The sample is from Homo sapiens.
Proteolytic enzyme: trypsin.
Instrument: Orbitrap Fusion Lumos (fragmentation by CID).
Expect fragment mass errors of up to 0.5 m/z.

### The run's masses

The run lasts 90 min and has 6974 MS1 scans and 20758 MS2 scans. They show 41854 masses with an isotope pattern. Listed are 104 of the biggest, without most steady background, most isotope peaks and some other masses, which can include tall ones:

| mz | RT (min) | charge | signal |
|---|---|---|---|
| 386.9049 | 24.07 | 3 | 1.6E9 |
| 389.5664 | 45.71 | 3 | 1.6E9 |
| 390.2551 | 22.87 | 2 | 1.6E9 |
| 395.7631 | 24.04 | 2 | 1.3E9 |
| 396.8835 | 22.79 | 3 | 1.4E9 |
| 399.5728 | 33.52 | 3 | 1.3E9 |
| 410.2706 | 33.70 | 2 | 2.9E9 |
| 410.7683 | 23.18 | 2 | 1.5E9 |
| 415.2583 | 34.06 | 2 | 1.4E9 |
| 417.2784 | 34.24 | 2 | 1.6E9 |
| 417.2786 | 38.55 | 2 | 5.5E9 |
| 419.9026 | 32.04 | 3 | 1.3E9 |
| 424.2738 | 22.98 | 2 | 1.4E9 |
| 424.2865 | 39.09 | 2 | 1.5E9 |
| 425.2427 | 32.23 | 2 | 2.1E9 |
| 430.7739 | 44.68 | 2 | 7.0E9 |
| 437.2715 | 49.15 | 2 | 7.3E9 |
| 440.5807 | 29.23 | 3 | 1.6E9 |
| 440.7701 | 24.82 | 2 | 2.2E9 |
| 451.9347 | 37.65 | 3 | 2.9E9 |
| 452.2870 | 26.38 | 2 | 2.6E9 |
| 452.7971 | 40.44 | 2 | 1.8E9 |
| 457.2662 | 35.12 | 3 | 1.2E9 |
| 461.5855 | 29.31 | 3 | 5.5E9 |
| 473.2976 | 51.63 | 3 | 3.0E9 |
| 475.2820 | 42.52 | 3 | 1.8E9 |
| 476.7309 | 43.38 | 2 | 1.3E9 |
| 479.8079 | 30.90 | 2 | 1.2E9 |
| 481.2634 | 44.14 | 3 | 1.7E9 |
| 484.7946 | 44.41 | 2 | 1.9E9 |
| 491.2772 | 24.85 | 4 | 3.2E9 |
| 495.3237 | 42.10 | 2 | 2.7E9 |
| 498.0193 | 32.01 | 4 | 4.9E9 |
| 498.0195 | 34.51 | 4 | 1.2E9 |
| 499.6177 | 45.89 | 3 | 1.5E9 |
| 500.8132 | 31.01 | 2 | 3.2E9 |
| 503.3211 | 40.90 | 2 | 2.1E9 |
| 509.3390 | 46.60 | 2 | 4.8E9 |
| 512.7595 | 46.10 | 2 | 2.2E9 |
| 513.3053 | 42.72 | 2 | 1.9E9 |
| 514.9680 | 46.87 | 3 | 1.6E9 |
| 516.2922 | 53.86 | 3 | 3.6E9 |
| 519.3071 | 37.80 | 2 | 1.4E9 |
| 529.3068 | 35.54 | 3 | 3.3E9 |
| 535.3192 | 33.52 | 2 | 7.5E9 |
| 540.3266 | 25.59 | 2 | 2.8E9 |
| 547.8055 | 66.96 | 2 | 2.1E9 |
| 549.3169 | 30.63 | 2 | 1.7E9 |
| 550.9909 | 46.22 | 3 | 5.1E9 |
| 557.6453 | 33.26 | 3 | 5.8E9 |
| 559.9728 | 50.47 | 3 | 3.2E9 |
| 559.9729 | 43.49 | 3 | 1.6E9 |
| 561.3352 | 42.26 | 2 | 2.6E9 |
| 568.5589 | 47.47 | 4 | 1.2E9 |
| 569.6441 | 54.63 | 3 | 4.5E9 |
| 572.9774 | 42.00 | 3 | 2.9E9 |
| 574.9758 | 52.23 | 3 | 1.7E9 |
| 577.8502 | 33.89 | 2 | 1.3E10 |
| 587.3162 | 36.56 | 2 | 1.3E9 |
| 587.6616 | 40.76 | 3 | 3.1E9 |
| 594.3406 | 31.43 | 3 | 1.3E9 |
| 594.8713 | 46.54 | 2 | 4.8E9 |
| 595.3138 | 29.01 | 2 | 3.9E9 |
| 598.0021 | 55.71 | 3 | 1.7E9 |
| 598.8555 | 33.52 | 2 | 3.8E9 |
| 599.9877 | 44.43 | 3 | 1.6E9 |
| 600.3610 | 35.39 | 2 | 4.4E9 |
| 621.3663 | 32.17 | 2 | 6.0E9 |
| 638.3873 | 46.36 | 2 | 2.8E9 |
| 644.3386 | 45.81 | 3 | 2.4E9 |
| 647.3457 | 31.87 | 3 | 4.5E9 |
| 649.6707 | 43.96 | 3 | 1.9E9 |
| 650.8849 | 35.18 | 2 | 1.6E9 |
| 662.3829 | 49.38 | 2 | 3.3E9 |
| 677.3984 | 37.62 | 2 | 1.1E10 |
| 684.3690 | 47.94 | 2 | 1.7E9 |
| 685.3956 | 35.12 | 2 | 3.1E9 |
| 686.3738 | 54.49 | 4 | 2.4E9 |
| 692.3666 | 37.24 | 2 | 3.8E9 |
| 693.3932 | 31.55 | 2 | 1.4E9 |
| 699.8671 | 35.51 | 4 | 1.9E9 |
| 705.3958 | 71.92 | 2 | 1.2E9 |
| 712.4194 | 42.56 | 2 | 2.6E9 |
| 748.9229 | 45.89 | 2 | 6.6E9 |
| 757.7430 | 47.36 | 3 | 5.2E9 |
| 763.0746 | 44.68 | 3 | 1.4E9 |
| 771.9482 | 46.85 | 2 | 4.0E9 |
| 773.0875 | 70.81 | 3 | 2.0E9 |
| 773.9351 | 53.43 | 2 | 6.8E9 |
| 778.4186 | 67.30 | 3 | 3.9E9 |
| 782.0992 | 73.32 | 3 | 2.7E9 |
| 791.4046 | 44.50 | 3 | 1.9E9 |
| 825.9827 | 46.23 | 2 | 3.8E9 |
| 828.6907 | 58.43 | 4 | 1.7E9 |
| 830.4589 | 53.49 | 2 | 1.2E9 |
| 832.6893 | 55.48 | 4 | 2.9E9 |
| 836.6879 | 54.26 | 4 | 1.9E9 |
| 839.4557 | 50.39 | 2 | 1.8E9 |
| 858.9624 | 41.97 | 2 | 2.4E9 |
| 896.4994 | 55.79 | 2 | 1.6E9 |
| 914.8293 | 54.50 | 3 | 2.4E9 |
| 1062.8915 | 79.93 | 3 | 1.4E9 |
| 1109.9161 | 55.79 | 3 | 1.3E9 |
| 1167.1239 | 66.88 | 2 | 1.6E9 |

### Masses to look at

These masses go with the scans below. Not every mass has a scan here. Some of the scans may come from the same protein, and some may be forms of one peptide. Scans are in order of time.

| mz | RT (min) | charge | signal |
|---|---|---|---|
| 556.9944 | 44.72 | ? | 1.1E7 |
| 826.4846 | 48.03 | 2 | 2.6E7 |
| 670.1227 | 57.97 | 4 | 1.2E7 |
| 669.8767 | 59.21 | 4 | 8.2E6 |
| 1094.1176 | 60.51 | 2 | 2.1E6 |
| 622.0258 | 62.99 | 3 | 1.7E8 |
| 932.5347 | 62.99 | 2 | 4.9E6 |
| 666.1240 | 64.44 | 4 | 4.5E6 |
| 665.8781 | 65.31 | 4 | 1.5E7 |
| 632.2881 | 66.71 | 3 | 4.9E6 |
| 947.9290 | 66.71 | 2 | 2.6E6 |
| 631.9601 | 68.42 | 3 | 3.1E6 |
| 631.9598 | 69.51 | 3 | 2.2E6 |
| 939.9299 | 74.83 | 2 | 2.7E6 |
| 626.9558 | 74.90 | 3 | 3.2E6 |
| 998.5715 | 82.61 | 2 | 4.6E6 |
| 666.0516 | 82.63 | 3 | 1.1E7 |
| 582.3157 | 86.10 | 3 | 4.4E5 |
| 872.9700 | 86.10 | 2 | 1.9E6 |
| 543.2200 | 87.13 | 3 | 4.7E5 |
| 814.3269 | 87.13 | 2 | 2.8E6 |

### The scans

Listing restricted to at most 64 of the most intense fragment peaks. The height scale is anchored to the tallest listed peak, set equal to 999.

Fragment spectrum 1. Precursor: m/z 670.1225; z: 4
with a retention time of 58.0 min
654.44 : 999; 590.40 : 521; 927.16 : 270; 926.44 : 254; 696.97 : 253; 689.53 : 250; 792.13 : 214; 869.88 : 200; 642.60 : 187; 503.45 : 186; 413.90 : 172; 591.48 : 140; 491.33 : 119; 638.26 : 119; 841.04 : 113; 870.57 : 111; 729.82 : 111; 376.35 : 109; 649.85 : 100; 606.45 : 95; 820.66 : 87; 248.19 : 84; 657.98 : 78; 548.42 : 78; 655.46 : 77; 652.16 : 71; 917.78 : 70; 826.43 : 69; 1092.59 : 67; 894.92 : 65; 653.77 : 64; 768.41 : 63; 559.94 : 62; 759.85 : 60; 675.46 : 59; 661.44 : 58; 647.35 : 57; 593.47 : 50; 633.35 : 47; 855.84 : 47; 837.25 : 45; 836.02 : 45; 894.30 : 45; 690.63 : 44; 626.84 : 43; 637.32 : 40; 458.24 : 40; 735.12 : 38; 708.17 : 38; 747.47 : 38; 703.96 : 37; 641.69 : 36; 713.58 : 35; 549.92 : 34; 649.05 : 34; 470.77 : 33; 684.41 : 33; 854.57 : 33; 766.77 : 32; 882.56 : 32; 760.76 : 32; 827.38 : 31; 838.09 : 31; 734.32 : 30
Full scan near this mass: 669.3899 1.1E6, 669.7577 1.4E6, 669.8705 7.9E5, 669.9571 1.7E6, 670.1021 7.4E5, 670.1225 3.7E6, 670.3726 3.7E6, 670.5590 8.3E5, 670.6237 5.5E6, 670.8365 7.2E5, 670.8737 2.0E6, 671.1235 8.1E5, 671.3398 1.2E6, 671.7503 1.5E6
Top candidate: [+229.1629]-SK[+229.1629]ESDIM[+15.9949]TTN[+0.9840]GVIHVVDK[+229.1629]
Conf.: good, 90%
Lower-ranked matches: none
Source protein: Periostin (POSTN, Q15063)
Peak labels: 376.35 = y1, 413.90 = y5 2+, 491.33 = y2, 503.45 = b5 2+, 590.40 = y3, 591.48 = y3 isotope, 689.53 = y4, 690.63 = y4 isotope, 696.97 = b15 3+, 729.82 = b16 3+, 792.13 = b10 2+, 820.66 = b11 2+, 826.43 = y5, 827.38 = y5 isotope, 837.25 = y13 2+, 869.88 = b12 2+, 926.44 = b13 2+

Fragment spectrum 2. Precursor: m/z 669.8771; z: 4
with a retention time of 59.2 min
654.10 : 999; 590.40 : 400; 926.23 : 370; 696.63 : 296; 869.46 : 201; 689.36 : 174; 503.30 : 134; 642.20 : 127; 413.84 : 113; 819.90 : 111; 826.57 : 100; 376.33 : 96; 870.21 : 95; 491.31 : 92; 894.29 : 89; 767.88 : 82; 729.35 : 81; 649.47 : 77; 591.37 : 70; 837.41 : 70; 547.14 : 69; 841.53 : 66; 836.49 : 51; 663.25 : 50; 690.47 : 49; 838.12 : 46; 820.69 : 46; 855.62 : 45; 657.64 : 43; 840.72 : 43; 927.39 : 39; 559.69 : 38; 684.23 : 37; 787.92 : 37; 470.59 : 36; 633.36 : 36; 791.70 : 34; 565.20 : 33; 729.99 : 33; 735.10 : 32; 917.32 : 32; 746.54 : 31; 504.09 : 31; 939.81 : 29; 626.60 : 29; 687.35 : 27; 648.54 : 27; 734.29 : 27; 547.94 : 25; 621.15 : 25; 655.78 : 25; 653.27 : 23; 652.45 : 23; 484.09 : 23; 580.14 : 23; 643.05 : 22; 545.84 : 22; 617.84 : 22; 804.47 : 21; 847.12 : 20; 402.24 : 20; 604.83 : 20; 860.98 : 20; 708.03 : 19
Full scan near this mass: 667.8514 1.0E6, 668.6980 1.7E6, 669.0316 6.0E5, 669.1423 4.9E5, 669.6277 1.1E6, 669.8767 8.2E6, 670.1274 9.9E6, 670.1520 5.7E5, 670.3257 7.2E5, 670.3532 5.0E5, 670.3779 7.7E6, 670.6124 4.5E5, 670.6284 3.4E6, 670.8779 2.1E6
Compared with scan 1, this peptide measures about 0.98 Da lighter. Shared peaks include that scan's b13 2+, b15 3+, y1, y2, y3, y4, y5 and y5 2+.
Top candidate: [+229.1629]-SK[+229.1629]ESDIM[+15.9949]TTNGVIHVVDK[+229.1629]
Conf.: firm, 99%
Lower-ranked matches: none
Source protein: Periostin (POSTN, Q15063)
Peak labels: 376.33 = y1, 413.84 = y5 2+, 491.31 = y2, 503.30 = b5 2+, 590.40 = y3, 591.37 = y3 isotope, 689.36 = y4, 690.47 = y4 isotope, 696.63 = b15 3+, 767.88 = b17 3+, 819.90 = b11 2+, 826.57 = y5, 836.49 = y13 2+, 869.46 = b12 2+, 894.29 = y14 2+, 926.23 = b13 2+

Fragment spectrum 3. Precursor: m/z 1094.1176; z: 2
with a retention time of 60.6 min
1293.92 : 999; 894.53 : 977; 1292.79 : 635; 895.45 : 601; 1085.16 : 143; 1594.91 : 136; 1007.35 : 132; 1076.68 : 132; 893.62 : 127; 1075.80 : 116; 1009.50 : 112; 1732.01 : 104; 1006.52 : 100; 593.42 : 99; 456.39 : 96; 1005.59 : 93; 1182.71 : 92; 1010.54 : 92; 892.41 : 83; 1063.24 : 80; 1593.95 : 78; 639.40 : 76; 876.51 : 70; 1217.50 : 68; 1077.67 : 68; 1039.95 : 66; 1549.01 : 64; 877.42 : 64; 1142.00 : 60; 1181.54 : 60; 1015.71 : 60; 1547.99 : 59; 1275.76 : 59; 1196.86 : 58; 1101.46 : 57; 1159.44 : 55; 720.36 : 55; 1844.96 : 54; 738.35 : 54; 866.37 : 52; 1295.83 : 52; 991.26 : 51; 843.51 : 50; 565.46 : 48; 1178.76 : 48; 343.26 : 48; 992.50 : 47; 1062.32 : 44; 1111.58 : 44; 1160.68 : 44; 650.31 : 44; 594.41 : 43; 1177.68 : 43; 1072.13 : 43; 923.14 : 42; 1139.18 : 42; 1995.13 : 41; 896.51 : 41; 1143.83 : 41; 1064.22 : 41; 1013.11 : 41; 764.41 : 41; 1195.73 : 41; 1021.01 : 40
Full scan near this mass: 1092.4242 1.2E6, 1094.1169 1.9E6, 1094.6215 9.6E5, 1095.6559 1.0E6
Top candidate: [+229.1629]-IIHGNQIATN[+0.9840]GVVHVIDR as its M+1 isotope
Conf.: good, 90%
Lower-ranked matches: none
Source protein: Periostin (POSTN, Q15063)
Peak labels: 343.26 = b1, 456.39 = b2, 565.46 = a3, 593.42 = b3, 594.41 = b3 isotope, 639.40 = y5, 650.31 = b4, 720.36 = y6-H2O, 738.35 = y6, 764.41 = b5, 876.51 = y8-H2O, 892.41 = b6, 894.53 = y8, 895.45 = y8 isotope, 1005.59 = b7, 1006.52 = b17 2+, 1009.50 = y9, 1010.54 = y9 isotope, 1076.68 = b8, 1077.67 = b8 isotope, 1177.68 = b9, 1181.54 = y11, 1275.76 = b10-NH3, 1292.79 = b10, 1547.99 = b13, 1549.01 = b13 isotope, 1593.95 = y15, 1995.13 = b17-NH3

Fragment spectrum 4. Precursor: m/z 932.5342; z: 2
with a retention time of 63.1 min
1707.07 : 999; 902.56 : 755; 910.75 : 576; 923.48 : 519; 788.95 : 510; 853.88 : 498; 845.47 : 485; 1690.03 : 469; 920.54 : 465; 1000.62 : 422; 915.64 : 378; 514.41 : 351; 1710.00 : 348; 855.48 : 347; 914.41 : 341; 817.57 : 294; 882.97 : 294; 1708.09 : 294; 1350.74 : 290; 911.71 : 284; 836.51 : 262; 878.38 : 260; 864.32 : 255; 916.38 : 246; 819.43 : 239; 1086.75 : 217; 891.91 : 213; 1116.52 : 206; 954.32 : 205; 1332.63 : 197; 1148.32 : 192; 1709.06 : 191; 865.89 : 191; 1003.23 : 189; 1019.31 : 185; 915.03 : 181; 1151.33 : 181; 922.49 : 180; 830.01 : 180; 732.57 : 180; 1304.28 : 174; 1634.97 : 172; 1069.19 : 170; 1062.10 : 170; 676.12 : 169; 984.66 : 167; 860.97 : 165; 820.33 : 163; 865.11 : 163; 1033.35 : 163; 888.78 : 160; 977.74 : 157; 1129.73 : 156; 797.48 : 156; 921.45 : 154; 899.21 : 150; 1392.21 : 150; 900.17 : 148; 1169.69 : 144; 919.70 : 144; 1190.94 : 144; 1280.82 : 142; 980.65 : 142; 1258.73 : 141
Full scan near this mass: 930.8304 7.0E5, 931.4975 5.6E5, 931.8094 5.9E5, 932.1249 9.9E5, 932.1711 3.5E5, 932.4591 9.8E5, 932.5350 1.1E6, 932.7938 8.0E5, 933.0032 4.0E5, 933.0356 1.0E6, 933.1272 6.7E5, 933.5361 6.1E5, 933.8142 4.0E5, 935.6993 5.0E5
Top candidate: [+229.1629]-GMTSEEK[+229.1629]EILIR
Conf.: firm, 98%
Lower-ranked matches: none
Source protein: Periostin (POSTN, Q15063)
Peak labels: 514.41 = y4, 676.12 = b8 2+, 732.57 = b9 2+, 788.95 = b10 2+, 845.47 = b11 2+, 864.32 = b6, 923.48 = precursor-H2O 2+, 1000.62 = y6, 1129.73 = y7, 1258.73 = y8, 1332.63 = b8-H2O, 1350.74 = b8, 1690.03 = b11

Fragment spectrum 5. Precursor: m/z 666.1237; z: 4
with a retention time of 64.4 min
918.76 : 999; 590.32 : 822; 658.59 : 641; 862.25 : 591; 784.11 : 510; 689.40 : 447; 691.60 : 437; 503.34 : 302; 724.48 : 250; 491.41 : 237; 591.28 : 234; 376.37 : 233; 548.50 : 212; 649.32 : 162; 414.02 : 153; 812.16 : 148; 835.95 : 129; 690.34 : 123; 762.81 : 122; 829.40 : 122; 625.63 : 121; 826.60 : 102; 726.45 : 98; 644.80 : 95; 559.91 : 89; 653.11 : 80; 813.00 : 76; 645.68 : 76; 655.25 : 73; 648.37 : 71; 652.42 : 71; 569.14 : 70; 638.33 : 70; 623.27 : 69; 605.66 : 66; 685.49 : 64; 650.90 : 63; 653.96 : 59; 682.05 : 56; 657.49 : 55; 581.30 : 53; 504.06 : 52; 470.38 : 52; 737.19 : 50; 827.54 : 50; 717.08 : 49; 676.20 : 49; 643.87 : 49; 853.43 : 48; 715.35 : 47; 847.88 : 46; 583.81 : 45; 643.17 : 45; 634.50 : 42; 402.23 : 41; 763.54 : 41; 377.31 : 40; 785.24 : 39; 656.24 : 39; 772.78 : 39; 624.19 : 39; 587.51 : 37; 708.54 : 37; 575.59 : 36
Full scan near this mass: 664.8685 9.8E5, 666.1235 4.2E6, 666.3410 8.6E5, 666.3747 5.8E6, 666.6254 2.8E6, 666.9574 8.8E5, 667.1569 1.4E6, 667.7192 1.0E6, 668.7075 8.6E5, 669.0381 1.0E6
Relative to scan 1, this peptide measures about 16.00 Da lighter. Shared peaks include scan 1's b5 2+, y1, y2, y3, y4, y5 and y5 2+. Moved by the same mass, divided by the ion's charge: that scan's b10 2+ to 784.11, b12 2+ to 862.25, b13 2+ to 918.76, b15 3+ to 691.60, b16 3+ to 724.48.
Top candidate: [+229.1629]-SK[+229.1629]ESDIMTTN[+0.9840]GVIHVVDK[+229.1629]
Conf.: good, 95%
Lower-ranked matches: none
Source protein: Periostin (POSTN, Q15063)
Peak labels: 376.37 = y1, 377.31 = y1 isotope, 414.02 = y5 2+, 491.41 = y2, 503.34 = b5 2+, 548.50 = y8 2+, 559.91 = b6 2+, 590.32 = y3, 591.28 = y3 isotope, 625.63 = b7 2+, 658.59 = b14 3+, 689.40 = y4, 690.34 = y4 isotope, 691.60 = b15 3+, 724.48 = b16 3+, 726.45 = b9 2+, 784.11 = b10 2+, 826.60 = y5, 827.54 = y5 isotope, 829.40 = y13 2+, 862.25 = b12 2+, 918.76 = b13 2+

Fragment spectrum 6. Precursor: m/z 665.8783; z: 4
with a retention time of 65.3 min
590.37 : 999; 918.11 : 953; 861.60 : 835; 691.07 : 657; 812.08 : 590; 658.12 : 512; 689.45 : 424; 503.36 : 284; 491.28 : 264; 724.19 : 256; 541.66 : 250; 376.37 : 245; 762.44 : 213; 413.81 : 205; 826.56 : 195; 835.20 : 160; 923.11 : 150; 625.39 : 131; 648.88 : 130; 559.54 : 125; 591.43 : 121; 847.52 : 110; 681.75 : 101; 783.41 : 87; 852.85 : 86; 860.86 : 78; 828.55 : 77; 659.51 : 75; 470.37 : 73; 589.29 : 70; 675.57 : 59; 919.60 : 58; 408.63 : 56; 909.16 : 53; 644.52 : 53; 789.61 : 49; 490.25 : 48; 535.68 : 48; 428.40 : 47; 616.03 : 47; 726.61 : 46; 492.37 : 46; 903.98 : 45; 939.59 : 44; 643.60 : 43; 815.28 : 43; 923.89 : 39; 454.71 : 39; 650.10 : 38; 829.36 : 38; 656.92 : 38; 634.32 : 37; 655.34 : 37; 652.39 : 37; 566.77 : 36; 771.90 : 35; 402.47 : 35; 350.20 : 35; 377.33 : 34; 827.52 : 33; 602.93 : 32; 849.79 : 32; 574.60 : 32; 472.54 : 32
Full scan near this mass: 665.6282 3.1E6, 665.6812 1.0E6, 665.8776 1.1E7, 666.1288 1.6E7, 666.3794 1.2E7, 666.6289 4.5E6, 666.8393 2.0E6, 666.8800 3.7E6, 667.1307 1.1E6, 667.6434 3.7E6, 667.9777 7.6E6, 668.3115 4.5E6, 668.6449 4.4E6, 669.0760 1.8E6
Compared with scan 5, the neutral mass is about 0.98 Da lighter. The peaks in common include scan 5's b14 3+, b16 3+, y1, y2, y3, y4, y5 and y5 2+.
Top candidate: [+229.1629]-SK[+229.1629]ESDIMTTNGVIHVVDK[+229.1629]
Conf.: firm, 99%
Lower-ranked matches: none
Source protein: Periostin (POSTN, Q15063)
Peak labels: 376.37 = y1, 377.33 = y1 isotope, 413.81 = y5 2+, 491.28 = y2, 492.37 = y2 isotope, 503.36 = b5 2+, 590.37 = y3, 591.43 = y3 isotope, 625.39 = b7 2+, 658.12 = b14 3+, 689.45 = y4, 691.07 = b15 3+, 724.19 = b16 3+, 762.44 = b17 3+, 771.90 = y12 2+, 783.41 = b10 2+, 812.08 = b11 2+, 826.56 = y5, 827.52 = y5 isotope, 828.55 = y13 2+, 861.60 = b12 2+, 918.11 = b13 2+, 939.59 = y6

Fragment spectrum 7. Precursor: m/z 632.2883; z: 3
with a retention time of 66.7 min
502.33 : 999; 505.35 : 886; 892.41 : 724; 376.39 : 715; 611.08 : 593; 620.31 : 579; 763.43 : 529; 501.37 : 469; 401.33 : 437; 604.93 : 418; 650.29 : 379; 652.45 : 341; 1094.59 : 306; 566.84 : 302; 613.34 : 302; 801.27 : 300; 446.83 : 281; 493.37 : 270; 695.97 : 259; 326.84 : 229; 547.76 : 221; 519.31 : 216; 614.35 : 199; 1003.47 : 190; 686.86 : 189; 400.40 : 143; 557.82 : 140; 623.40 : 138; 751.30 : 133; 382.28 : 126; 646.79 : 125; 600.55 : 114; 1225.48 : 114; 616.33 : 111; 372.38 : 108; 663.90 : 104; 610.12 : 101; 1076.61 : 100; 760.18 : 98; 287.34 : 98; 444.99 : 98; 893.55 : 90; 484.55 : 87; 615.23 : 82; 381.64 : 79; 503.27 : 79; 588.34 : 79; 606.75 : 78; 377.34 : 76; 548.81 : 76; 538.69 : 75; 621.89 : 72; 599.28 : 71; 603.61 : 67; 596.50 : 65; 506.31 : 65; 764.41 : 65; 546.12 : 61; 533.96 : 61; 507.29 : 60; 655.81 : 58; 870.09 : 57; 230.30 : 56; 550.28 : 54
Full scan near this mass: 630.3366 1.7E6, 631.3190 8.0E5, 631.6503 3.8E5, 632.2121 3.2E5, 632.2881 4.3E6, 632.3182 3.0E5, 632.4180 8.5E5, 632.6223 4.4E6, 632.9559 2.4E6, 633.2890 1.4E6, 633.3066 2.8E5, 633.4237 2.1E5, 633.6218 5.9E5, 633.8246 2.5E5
Top candidate: [+229.1629]-TAVC[+45.9877]IEN[+0.9840]SC[+45.9877]M[+15.9949]EK[+229.1629]
Conf.: good, 95%
Lower-ranked matches: none
Source protein: Periostin (POSTN, Q15063)
Peak labels: 326.84 = y3 2+, 376.39 = y1, 377.34 = y1 isotope, 382.28 = b5 2+, 401.33 = y4 2+, 444.99 = y5 2+, 446.83 = b6 2+, 493.37 = y6-H2O 2+, 501.37 = b3, 502.33 = y6 2+, 505.35 = y2, 506.31 = y2 isotope, 538.69 = b8-H2O 2+, 547.76 = b8 2+, 557.82 = y7-H2O 2+, 566.84 = y7 2+, 613.34 = b9-H2O 2+, 623.40 = y8 2+, 650.29 = b4, 652.45 = y3, 686.86 = b10-H2O 2+, 695.97 = b10 2+, 751.30 = b11-H2O 2+, 760.18 = b11 2+, 763.43 = b5, 764.41 = b5 isotope, 801.27 = y4, 892.41 = b6, 893.55 = b6 isotope, 1003.47 = y6, 1076.61 = b8-H2O, 1094.59 = b8, 1225.48 = b9-H2O

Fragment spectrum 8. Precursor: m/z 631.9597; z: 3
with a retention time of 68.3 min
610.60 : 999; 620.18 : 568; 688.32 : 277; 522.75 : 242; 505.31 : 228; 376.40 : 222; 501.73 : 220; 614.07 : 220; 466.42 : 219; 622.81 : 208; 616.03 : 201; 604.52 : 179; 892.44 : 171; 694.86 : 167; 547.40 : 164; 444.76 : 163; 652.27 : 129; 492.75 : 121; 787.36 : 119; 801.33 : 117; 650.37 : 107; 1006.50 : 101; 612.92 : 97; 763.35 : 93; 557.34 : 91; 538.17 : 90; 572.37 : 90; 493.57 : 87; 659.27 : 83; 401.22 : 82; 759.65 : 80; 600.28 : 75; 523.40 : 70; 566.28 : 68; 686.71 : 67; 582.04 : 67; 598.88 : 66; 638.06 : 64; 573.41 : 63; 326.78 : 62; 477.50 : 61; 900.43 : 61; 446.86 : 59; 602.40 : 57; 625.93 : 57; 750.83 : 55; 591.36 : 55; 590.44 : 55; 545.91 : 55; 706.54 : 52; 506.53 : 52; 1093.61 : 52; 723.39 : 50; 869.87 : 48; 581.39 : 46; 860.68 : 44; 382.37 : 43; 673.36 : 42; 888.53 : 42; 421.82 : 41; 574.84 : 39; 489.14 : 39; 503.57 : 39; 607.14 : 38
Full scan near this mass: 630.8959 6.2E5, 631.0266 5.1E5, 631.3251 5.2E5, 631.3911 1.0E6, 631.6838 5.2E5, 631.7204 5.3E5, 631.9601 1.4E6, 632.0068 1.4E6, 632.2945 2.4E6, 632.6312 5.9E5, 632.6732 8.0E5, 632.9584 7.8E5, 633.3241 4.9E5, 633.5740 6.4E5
Against scan 7, this peptide measures about 0.99 Da lighter. Shared peaks include that scan's b8 2+, y1, y2, y3, y3 2+, y4, y4 2+ and y5 2+.
Top candidate: [+229.1629]-TAVC[+45.9877]IENSC[+45.9877]M[+15.9949]EK[+229.1629]
Conf.: firm, 99%
Lower-ranked matches: none
Source protein: Periostin (POSTN, Q15063)
Peak labels: 326.78 = y3 2+, 376.40 = y1, 401.22 = y4 2+, 444.76 = y5 2+, 446.86 = b6 2+, 501.73 = y6 2+, 505.31 = y2, 547.40 = b8 2+, 557.34 = y7-H2O 2+, 566.28 = y7 2+, 612.92 = b9-H2O 2+, 622.81 = y8 2+, 650.37 = b4, 652.27 = y3, 688.32 = y9-H2O 2+, 759.65 = b11 2+, 763.35 = b5, 801.33 = y4, 888.53 = y5, 892.44 = b6, 1006.50 = b7, 1093.61 = b8

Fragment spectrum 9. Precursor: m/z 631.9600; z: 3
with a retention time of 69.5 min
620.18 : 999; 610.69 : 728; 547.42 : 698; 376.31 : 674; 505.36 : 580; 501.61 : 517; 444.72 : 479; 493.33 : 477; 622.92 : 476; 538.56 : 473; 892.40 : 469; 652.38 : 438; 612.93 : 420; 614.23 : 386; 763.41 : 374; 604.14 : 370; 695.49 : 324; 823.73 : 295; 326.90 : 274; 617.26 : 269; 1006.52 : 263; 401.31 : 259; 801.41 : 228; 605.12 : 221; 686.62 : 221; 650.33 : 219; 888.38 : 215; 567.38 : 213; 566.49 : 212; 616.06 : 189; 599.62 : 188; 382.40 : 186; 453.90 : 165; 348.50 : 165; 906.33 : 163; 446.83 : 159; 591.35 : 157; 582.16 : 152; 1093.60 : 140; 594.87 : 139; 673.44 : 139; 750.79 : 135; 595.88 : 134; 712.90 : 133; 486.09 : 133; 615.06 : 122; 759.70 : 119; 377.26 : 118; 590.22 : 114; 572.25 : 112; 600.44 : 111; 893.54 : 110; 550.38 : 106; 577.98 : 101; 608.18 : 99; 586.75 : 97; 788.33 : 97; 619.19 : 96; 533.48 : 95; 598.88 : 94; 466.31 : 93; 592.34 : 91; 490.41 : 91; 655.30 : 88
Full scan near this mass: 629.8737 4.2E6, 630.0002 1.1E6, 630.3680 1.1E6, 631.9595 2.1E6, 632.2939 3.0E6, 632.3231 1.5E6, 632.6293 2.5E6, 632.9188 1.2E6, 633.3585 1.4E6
The same precursor as scan 8. The peaks in common include that scan's y3 2+, y4, y4 2+, y5, y5 2+, y6 2+, y7 2+ and y8 2+.
Top candidate: [+229.1629]-TAVC[+45.9877]IENSC[+45.9877]M[+15.9949]EK[+229.1629]
Conf.: firm, 99%
Lower-ranked matches: none
Source protein: Periostin (POSTN, Q15063)
Peak labels: 326.90 = y3 2+, 376.31 = y1, 377.26 = y1 isotope, 401.31 = y4 2+, 444.72 = y5 2+, 446.83 = b6 2+, 501.61 = y6 2+, 505.36 = y2, 538.56 = b8-H2O 2+, 547.42 = b8 2+, 566.49 = y7 2+, 612.93 = b9-H2O 2+, 622.92 = y8 2+, 650.33 = b4, 652.38 = y3, 695.49 = b10 2+, 750.79 = b11-H2O 2+, 763.41 = b5, 801.41 = y4, 888.38 = y5, 892.40 = b6, 893.54 = b6 isotope, 1006.52 = b7, 1093.60 = b8

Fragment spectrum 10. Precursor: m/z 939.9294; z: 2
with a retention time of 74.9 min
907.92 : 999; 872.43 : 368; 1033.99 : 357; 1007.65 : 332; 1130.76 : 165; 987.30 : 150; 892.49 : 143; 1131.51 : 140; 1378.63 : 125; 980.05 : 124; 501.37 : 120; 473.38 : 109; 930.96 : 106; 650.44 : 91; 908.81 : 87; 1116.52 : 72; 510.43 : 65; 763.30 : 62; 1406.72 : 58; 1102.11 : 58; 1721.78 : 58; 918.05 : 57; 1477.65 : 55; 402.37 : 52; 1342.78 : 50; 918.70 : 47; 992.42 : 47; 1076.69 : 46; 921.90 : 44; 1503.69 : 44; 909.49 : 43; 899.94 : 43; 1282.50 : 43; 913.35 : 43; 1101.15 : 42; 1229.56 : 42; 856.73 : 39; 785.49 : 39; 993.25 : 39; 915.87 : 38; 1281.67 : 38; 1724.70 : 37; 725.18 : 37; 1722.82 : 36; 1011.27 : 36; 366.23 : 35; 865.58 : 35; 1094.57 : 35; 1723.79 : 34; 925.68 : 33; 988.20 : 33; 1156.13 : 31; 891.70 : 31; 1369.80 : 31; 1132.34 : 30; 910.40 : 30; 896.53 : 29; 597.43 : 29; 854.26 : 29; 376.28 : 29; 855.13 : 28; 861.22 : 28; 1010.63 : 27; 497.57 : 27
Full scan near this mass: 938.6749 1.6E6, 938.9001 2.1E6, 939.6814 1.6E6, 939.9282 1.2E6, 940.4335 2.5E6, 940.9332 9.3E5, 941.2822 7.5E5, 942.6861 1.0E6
Against scan 7, this peptide measures about 16.00 Da lighter. Recurring here: scan 7's b3, b4, b5, b6, b8 and y1. Shifted by that mass: that scan's y4 to 785.49, y6 to 987.30.
Top candidate: [+229.1629]-TAVC[+45.9877]IEN[+0.9840]SC[+45.9877]MEK[+229.1629]
Conf.: firm, 99%
Lower-ranked matches: none
Source protein: Periostin (POSTN, Q15063)
Peak labels: 376.28 = y1, 402.37 = b2, 473.38 = a3, 501.37 = b3, 650.44 = b4, 763.30 = b5, 785.49 = y4, 872.43 = y5, 892.49 = b6, 930.96 = precursor-H2O 2+, 987.30 = y6, 988.20 = y6 isotope, 1007.65 = b7, 1076.69 = b8-H2O, 1094.57 = b8, 1116.52 = y7, 1229.56 = y8, 1378.63 = y9, 1477.65 = y10, 1503.69 = b11

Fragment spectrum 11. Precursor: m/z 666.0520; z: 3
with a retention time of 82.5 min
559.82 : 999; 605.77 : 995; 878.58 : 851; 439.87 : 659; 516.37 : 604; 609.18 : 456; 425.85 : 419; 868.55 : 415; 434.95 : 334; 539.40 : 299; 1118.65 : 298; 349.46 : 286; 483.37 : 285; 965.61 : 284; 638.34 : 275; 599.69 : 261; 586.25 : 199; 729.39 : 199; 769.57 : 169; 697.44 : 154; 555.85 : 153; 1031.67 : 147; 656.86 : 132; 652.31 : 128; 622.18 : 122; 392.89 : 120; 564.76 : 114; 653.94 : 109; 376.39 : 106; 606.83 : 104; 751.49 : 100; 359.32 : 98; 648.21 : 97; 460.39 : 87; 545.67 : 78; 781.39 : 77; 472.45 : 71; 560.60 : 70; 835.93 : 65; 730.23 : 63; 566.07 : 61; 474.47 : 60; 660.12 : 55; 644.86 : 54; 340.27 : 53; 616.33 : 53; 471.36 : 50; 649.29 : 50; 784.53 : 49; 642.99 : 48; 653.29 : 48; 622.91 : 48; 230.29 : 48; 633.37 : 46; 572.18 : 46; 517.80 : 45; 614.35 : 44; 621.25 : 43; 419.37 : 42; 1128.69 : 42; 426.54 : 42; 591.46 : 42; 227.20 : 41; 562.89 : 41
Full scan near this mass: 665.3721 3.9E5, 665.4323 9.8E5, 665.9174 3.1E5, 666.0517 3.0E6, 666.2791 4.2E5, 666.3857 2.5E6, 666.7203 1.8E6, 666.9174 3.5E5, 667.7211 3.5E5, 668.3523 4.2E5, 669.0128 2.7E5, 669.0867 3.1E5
Top candidate: [+229.1629]-EIPVTVYSPEIK[+229.1629]Y
Conf.: firm, 99%
Lower-ranked matches: none
Source protein: a variant or close relative of Periostin (POSTN, Q15063)
Peak labels: 359.32 = b1, 425.85 = b6-H2O 2+, 434.95 = b6 2+, 439.87 = y5 2+, 472.45 = b2, 474.47 = y6-H2O 2+, 483.37 = y6 2+, 516.37 = b7 2+, 539.40 = y2, 555.85 = y7-H2O 2+, 559.82 = b8 2+, 564.76 = y7 2+, 599.69 = b9-H2O 2+, 614.35 = y8 2+, 729.39 = b11 2+, 751.49 = b5-H2O, 769.57 = b5, 781.39 = y4, 868.55 = b6, 878.58 = y5, 965.61 = y6, 1031.67 = b7, 1118.65 = b8, 1128.69 = y7

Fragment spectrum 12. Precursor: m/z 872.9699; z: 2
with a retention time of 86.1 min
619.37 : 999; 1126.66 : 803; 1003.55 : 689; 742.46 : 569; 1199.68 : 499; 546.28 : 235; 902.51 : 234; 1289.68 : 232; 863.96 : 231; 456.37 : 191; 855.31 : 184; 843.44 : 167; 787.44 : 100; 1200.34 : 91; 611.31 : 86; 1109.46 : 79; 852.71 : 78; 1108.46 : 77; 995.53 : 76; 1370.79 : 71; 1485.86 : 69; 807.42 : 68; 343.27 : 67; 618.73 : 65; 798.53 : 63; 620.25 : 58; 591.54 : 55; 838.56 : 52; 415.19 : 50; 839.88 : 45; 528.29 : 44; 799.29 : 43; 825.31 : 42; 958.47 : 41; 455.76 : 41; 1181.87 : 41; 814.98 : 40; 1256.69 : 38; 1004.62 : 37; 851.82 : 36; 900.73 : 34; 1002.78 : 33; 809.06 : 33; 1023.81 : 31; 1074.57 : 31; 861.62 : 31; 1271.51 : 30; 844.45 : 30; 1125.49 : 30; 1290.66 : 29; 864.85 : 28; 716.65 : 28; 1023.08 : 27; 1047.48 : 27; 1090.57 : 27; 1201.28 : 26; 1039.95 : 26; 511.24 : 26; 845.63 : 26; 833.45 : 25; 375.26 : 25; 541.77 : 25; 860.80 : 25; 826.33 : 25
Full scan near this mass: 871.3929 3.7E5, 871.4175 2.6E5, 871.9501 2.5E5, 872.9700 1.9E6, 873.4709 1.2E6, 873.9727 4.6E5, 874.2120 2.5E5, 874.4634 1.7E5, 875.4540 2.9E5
Top candidate: [+229.1629]-LLYPADTPVGNDQL
Conf.: firm, 99%
Lower-ranked matches: none
Source protein: Periostin (POSTN, Q15063)
Peak labels: 343.27 = b1, 375.26 = y3, 456.37 = b2, 528.29 = y5-H2O, 546.28 = y5, 591.54 = a3, 619.37 = b3, 620.25 = b3 isotope, 742.46 = y7, 787.44 = b5, 843.44 = y8, 844.45 = y8 isotope, 863.96 = precursor-H2O 2+, 902.51 = b6, 958.47 = y9, 1003.55 = b7, 1004.62 = b7 isotope, 1108.46 = y11-H2O, 1109.46 = y11-NH3, 1126.66 = y11, 1199.68 = b9, 1256.69 = b10, 1289.68 = y12, 1290.66 = y12 isotope, 1370.79 = b11, 1485.86 = b12

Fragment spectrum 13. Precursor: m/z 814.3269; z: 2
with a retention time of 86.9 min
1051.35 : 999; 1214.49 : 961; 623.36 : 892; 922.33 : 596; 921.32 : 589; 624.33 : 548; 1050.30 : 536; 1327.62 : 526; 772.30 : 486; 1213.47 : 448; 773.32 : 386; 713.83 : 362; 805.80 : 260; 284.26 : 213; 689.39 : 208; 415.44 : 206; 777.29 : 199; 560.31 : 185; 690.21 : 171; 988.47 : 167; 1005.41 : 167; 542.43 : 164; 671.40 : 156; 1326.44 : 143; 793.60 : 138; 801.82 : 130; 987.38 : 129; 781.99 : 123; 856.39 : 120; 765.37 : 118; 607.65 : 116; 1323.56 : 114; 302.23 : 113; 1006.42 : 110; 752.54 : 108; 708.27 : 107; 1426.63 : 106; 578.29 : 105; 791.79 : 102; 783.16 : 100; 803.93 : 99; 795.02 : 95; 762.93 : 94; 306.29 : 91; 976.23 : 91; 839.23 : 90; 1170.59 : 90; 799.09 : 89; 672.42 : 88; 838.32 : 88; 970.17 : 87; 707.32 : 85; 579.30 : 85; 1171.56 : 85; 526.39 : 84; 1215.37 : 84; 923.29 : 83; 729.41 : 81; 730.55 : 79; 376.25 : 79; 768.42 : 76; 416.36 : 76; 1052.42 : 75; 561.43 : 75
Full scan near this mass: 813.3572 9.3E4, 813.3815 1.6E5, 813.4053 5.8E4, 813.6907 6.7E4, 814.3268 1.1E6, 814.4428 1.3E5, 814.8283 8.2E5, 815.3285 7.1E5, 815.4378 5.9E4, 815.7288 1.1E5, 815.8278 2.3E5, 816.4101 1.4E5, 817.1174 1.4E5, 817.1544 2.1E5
Top candidate: TTVLYEC[+45.9877]C[+45.9877]PGYMR
Conf.: firm, 99%
Lower-ranked matches: none
Source protein: Periostin (POSTN, Q15063)
Peak labels: 284.26 = b3-H2O, 302.23 = b3, 306.29 = y2, 415.44 = b4, 416.36 = b4 isotope, 526.39 = y4, 560.31 = b5-H2O, 561.43 = b5-H2O isotope, 578.29 = b5, 623.36 = y5, 689.39 = b6-H2O, 707.32 = b6, 772.30 = y6, 838.32 = b7-H2O, 856.39 = b7, 921.32 = y7, 987.38 = b8-H2O, 1005.41 = b8, 1006.42 = b8 isotope, 1050.30 = y8, 1213.47 = y9, 1326.44 = y10

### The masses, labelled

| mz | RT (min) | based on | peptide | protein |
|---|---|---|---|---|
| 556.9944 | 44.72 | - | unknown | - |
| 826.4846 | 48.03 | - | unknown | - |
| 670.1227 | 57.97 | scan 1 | [+229.1629]-SK[+229.1629]ESDIM[+15.9949]TTN[+0.9840]GVIHVVDK[+229.1629] | POSTN |
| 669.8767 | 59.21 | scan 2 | [+229.1629]-SK[+229.1629]ESDIM[+15.9949]TTNGVIHVVDK[+229.1629] | POSTN |
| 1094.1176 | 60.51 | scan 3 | [+229.1629]-IIHGNQIATN[+0.9840]GVVHVIDR as its M+1 isotope | POSTN |
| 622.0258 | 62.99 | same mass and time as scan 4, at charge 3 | [+229.1629]-GMTSEEK[+229.1629]EILIR | POSTN |
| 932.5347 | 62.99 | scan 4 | [+229.1629]-GMTSEEK[+229.1629]EILIR | POSTN |
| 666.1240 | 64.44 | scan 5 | [+229.1629]-SK[+229.1629]ESDIMTTN[+0.9840]GVIHVVDK[+229.1629] | POSTN |
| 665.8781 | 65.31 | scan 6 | [+229.1629]-SK[+229.1629]ESDIMTTNGVIHVVDK[+229.1629] | POSTN |
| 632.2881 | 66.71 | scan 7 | [+229.1629]-TAVC[+45.9877]IEN[+0.9840]SC[+45.9877]M[+15.9949]EK[+229.1629] | POSTN |
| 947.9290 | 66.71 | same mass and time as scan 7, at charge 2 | [+229.1629]-TAVC[+45.9877]IEN[+0.9840]SC[+45.9877]M[+15.9949]EK[+229.1629] | POSTN |
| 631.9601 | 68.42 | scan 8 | [+229.1629]-TAVC[+45.9877]IENSC[+45.9877]M[+15.9949]EK[+229.1629] | POSTN |
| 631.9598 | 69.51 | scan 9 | [+229.1629]-TAVC[+45.9877]IENSC[+45.9877]M[+15.9949]EK[+229.1629] | POSTN |
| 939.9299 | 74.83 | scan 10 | [+229.1629]-TAVC[+45.9877]IEN[+0.9840]SC[+45.9877]MEK[+229.1629] | POSTN |
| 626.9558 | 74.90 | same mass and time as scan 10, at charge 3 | [+229.1629]-TAVC[+45.9877]IEN[+0.9840]SC[+45.9877]MEK[+229.1629] | POSTN |
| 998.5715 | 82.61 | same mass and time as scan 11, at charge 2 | [+229.1629]-EIPVTVYSPEIK[+229.1629]Y | a variant or close relative of POSTN |
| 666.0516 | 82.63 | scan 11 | [+229.1629]-EIPVTVYSPEIK[+229.1629]Y | a variant or close relative of POSTN |
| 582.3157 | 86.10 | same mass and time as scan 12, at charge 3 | [+229.1629]-LLYPADTPVGNDQL | POSTN |
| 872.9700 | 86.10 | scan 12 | [+229.1629]-LLYPADTPVGNDQL | POSTN |
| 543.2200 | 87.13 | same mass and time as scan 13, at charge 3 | TTVLYEC[+45.9877]C[+45.9877]PGYMR | POSTN |
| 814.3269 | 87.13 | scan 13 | TTVLYEC[+45.9877]C[+45.9877]PGYMR | POSTN |

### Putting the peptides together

- Scans 1, 2, 3, 4, 5, 6, 7, 8, 9, 10, 11, 12 and 13: 7 peptides of Periostin (POSTN, Q15063) or of its close relatives.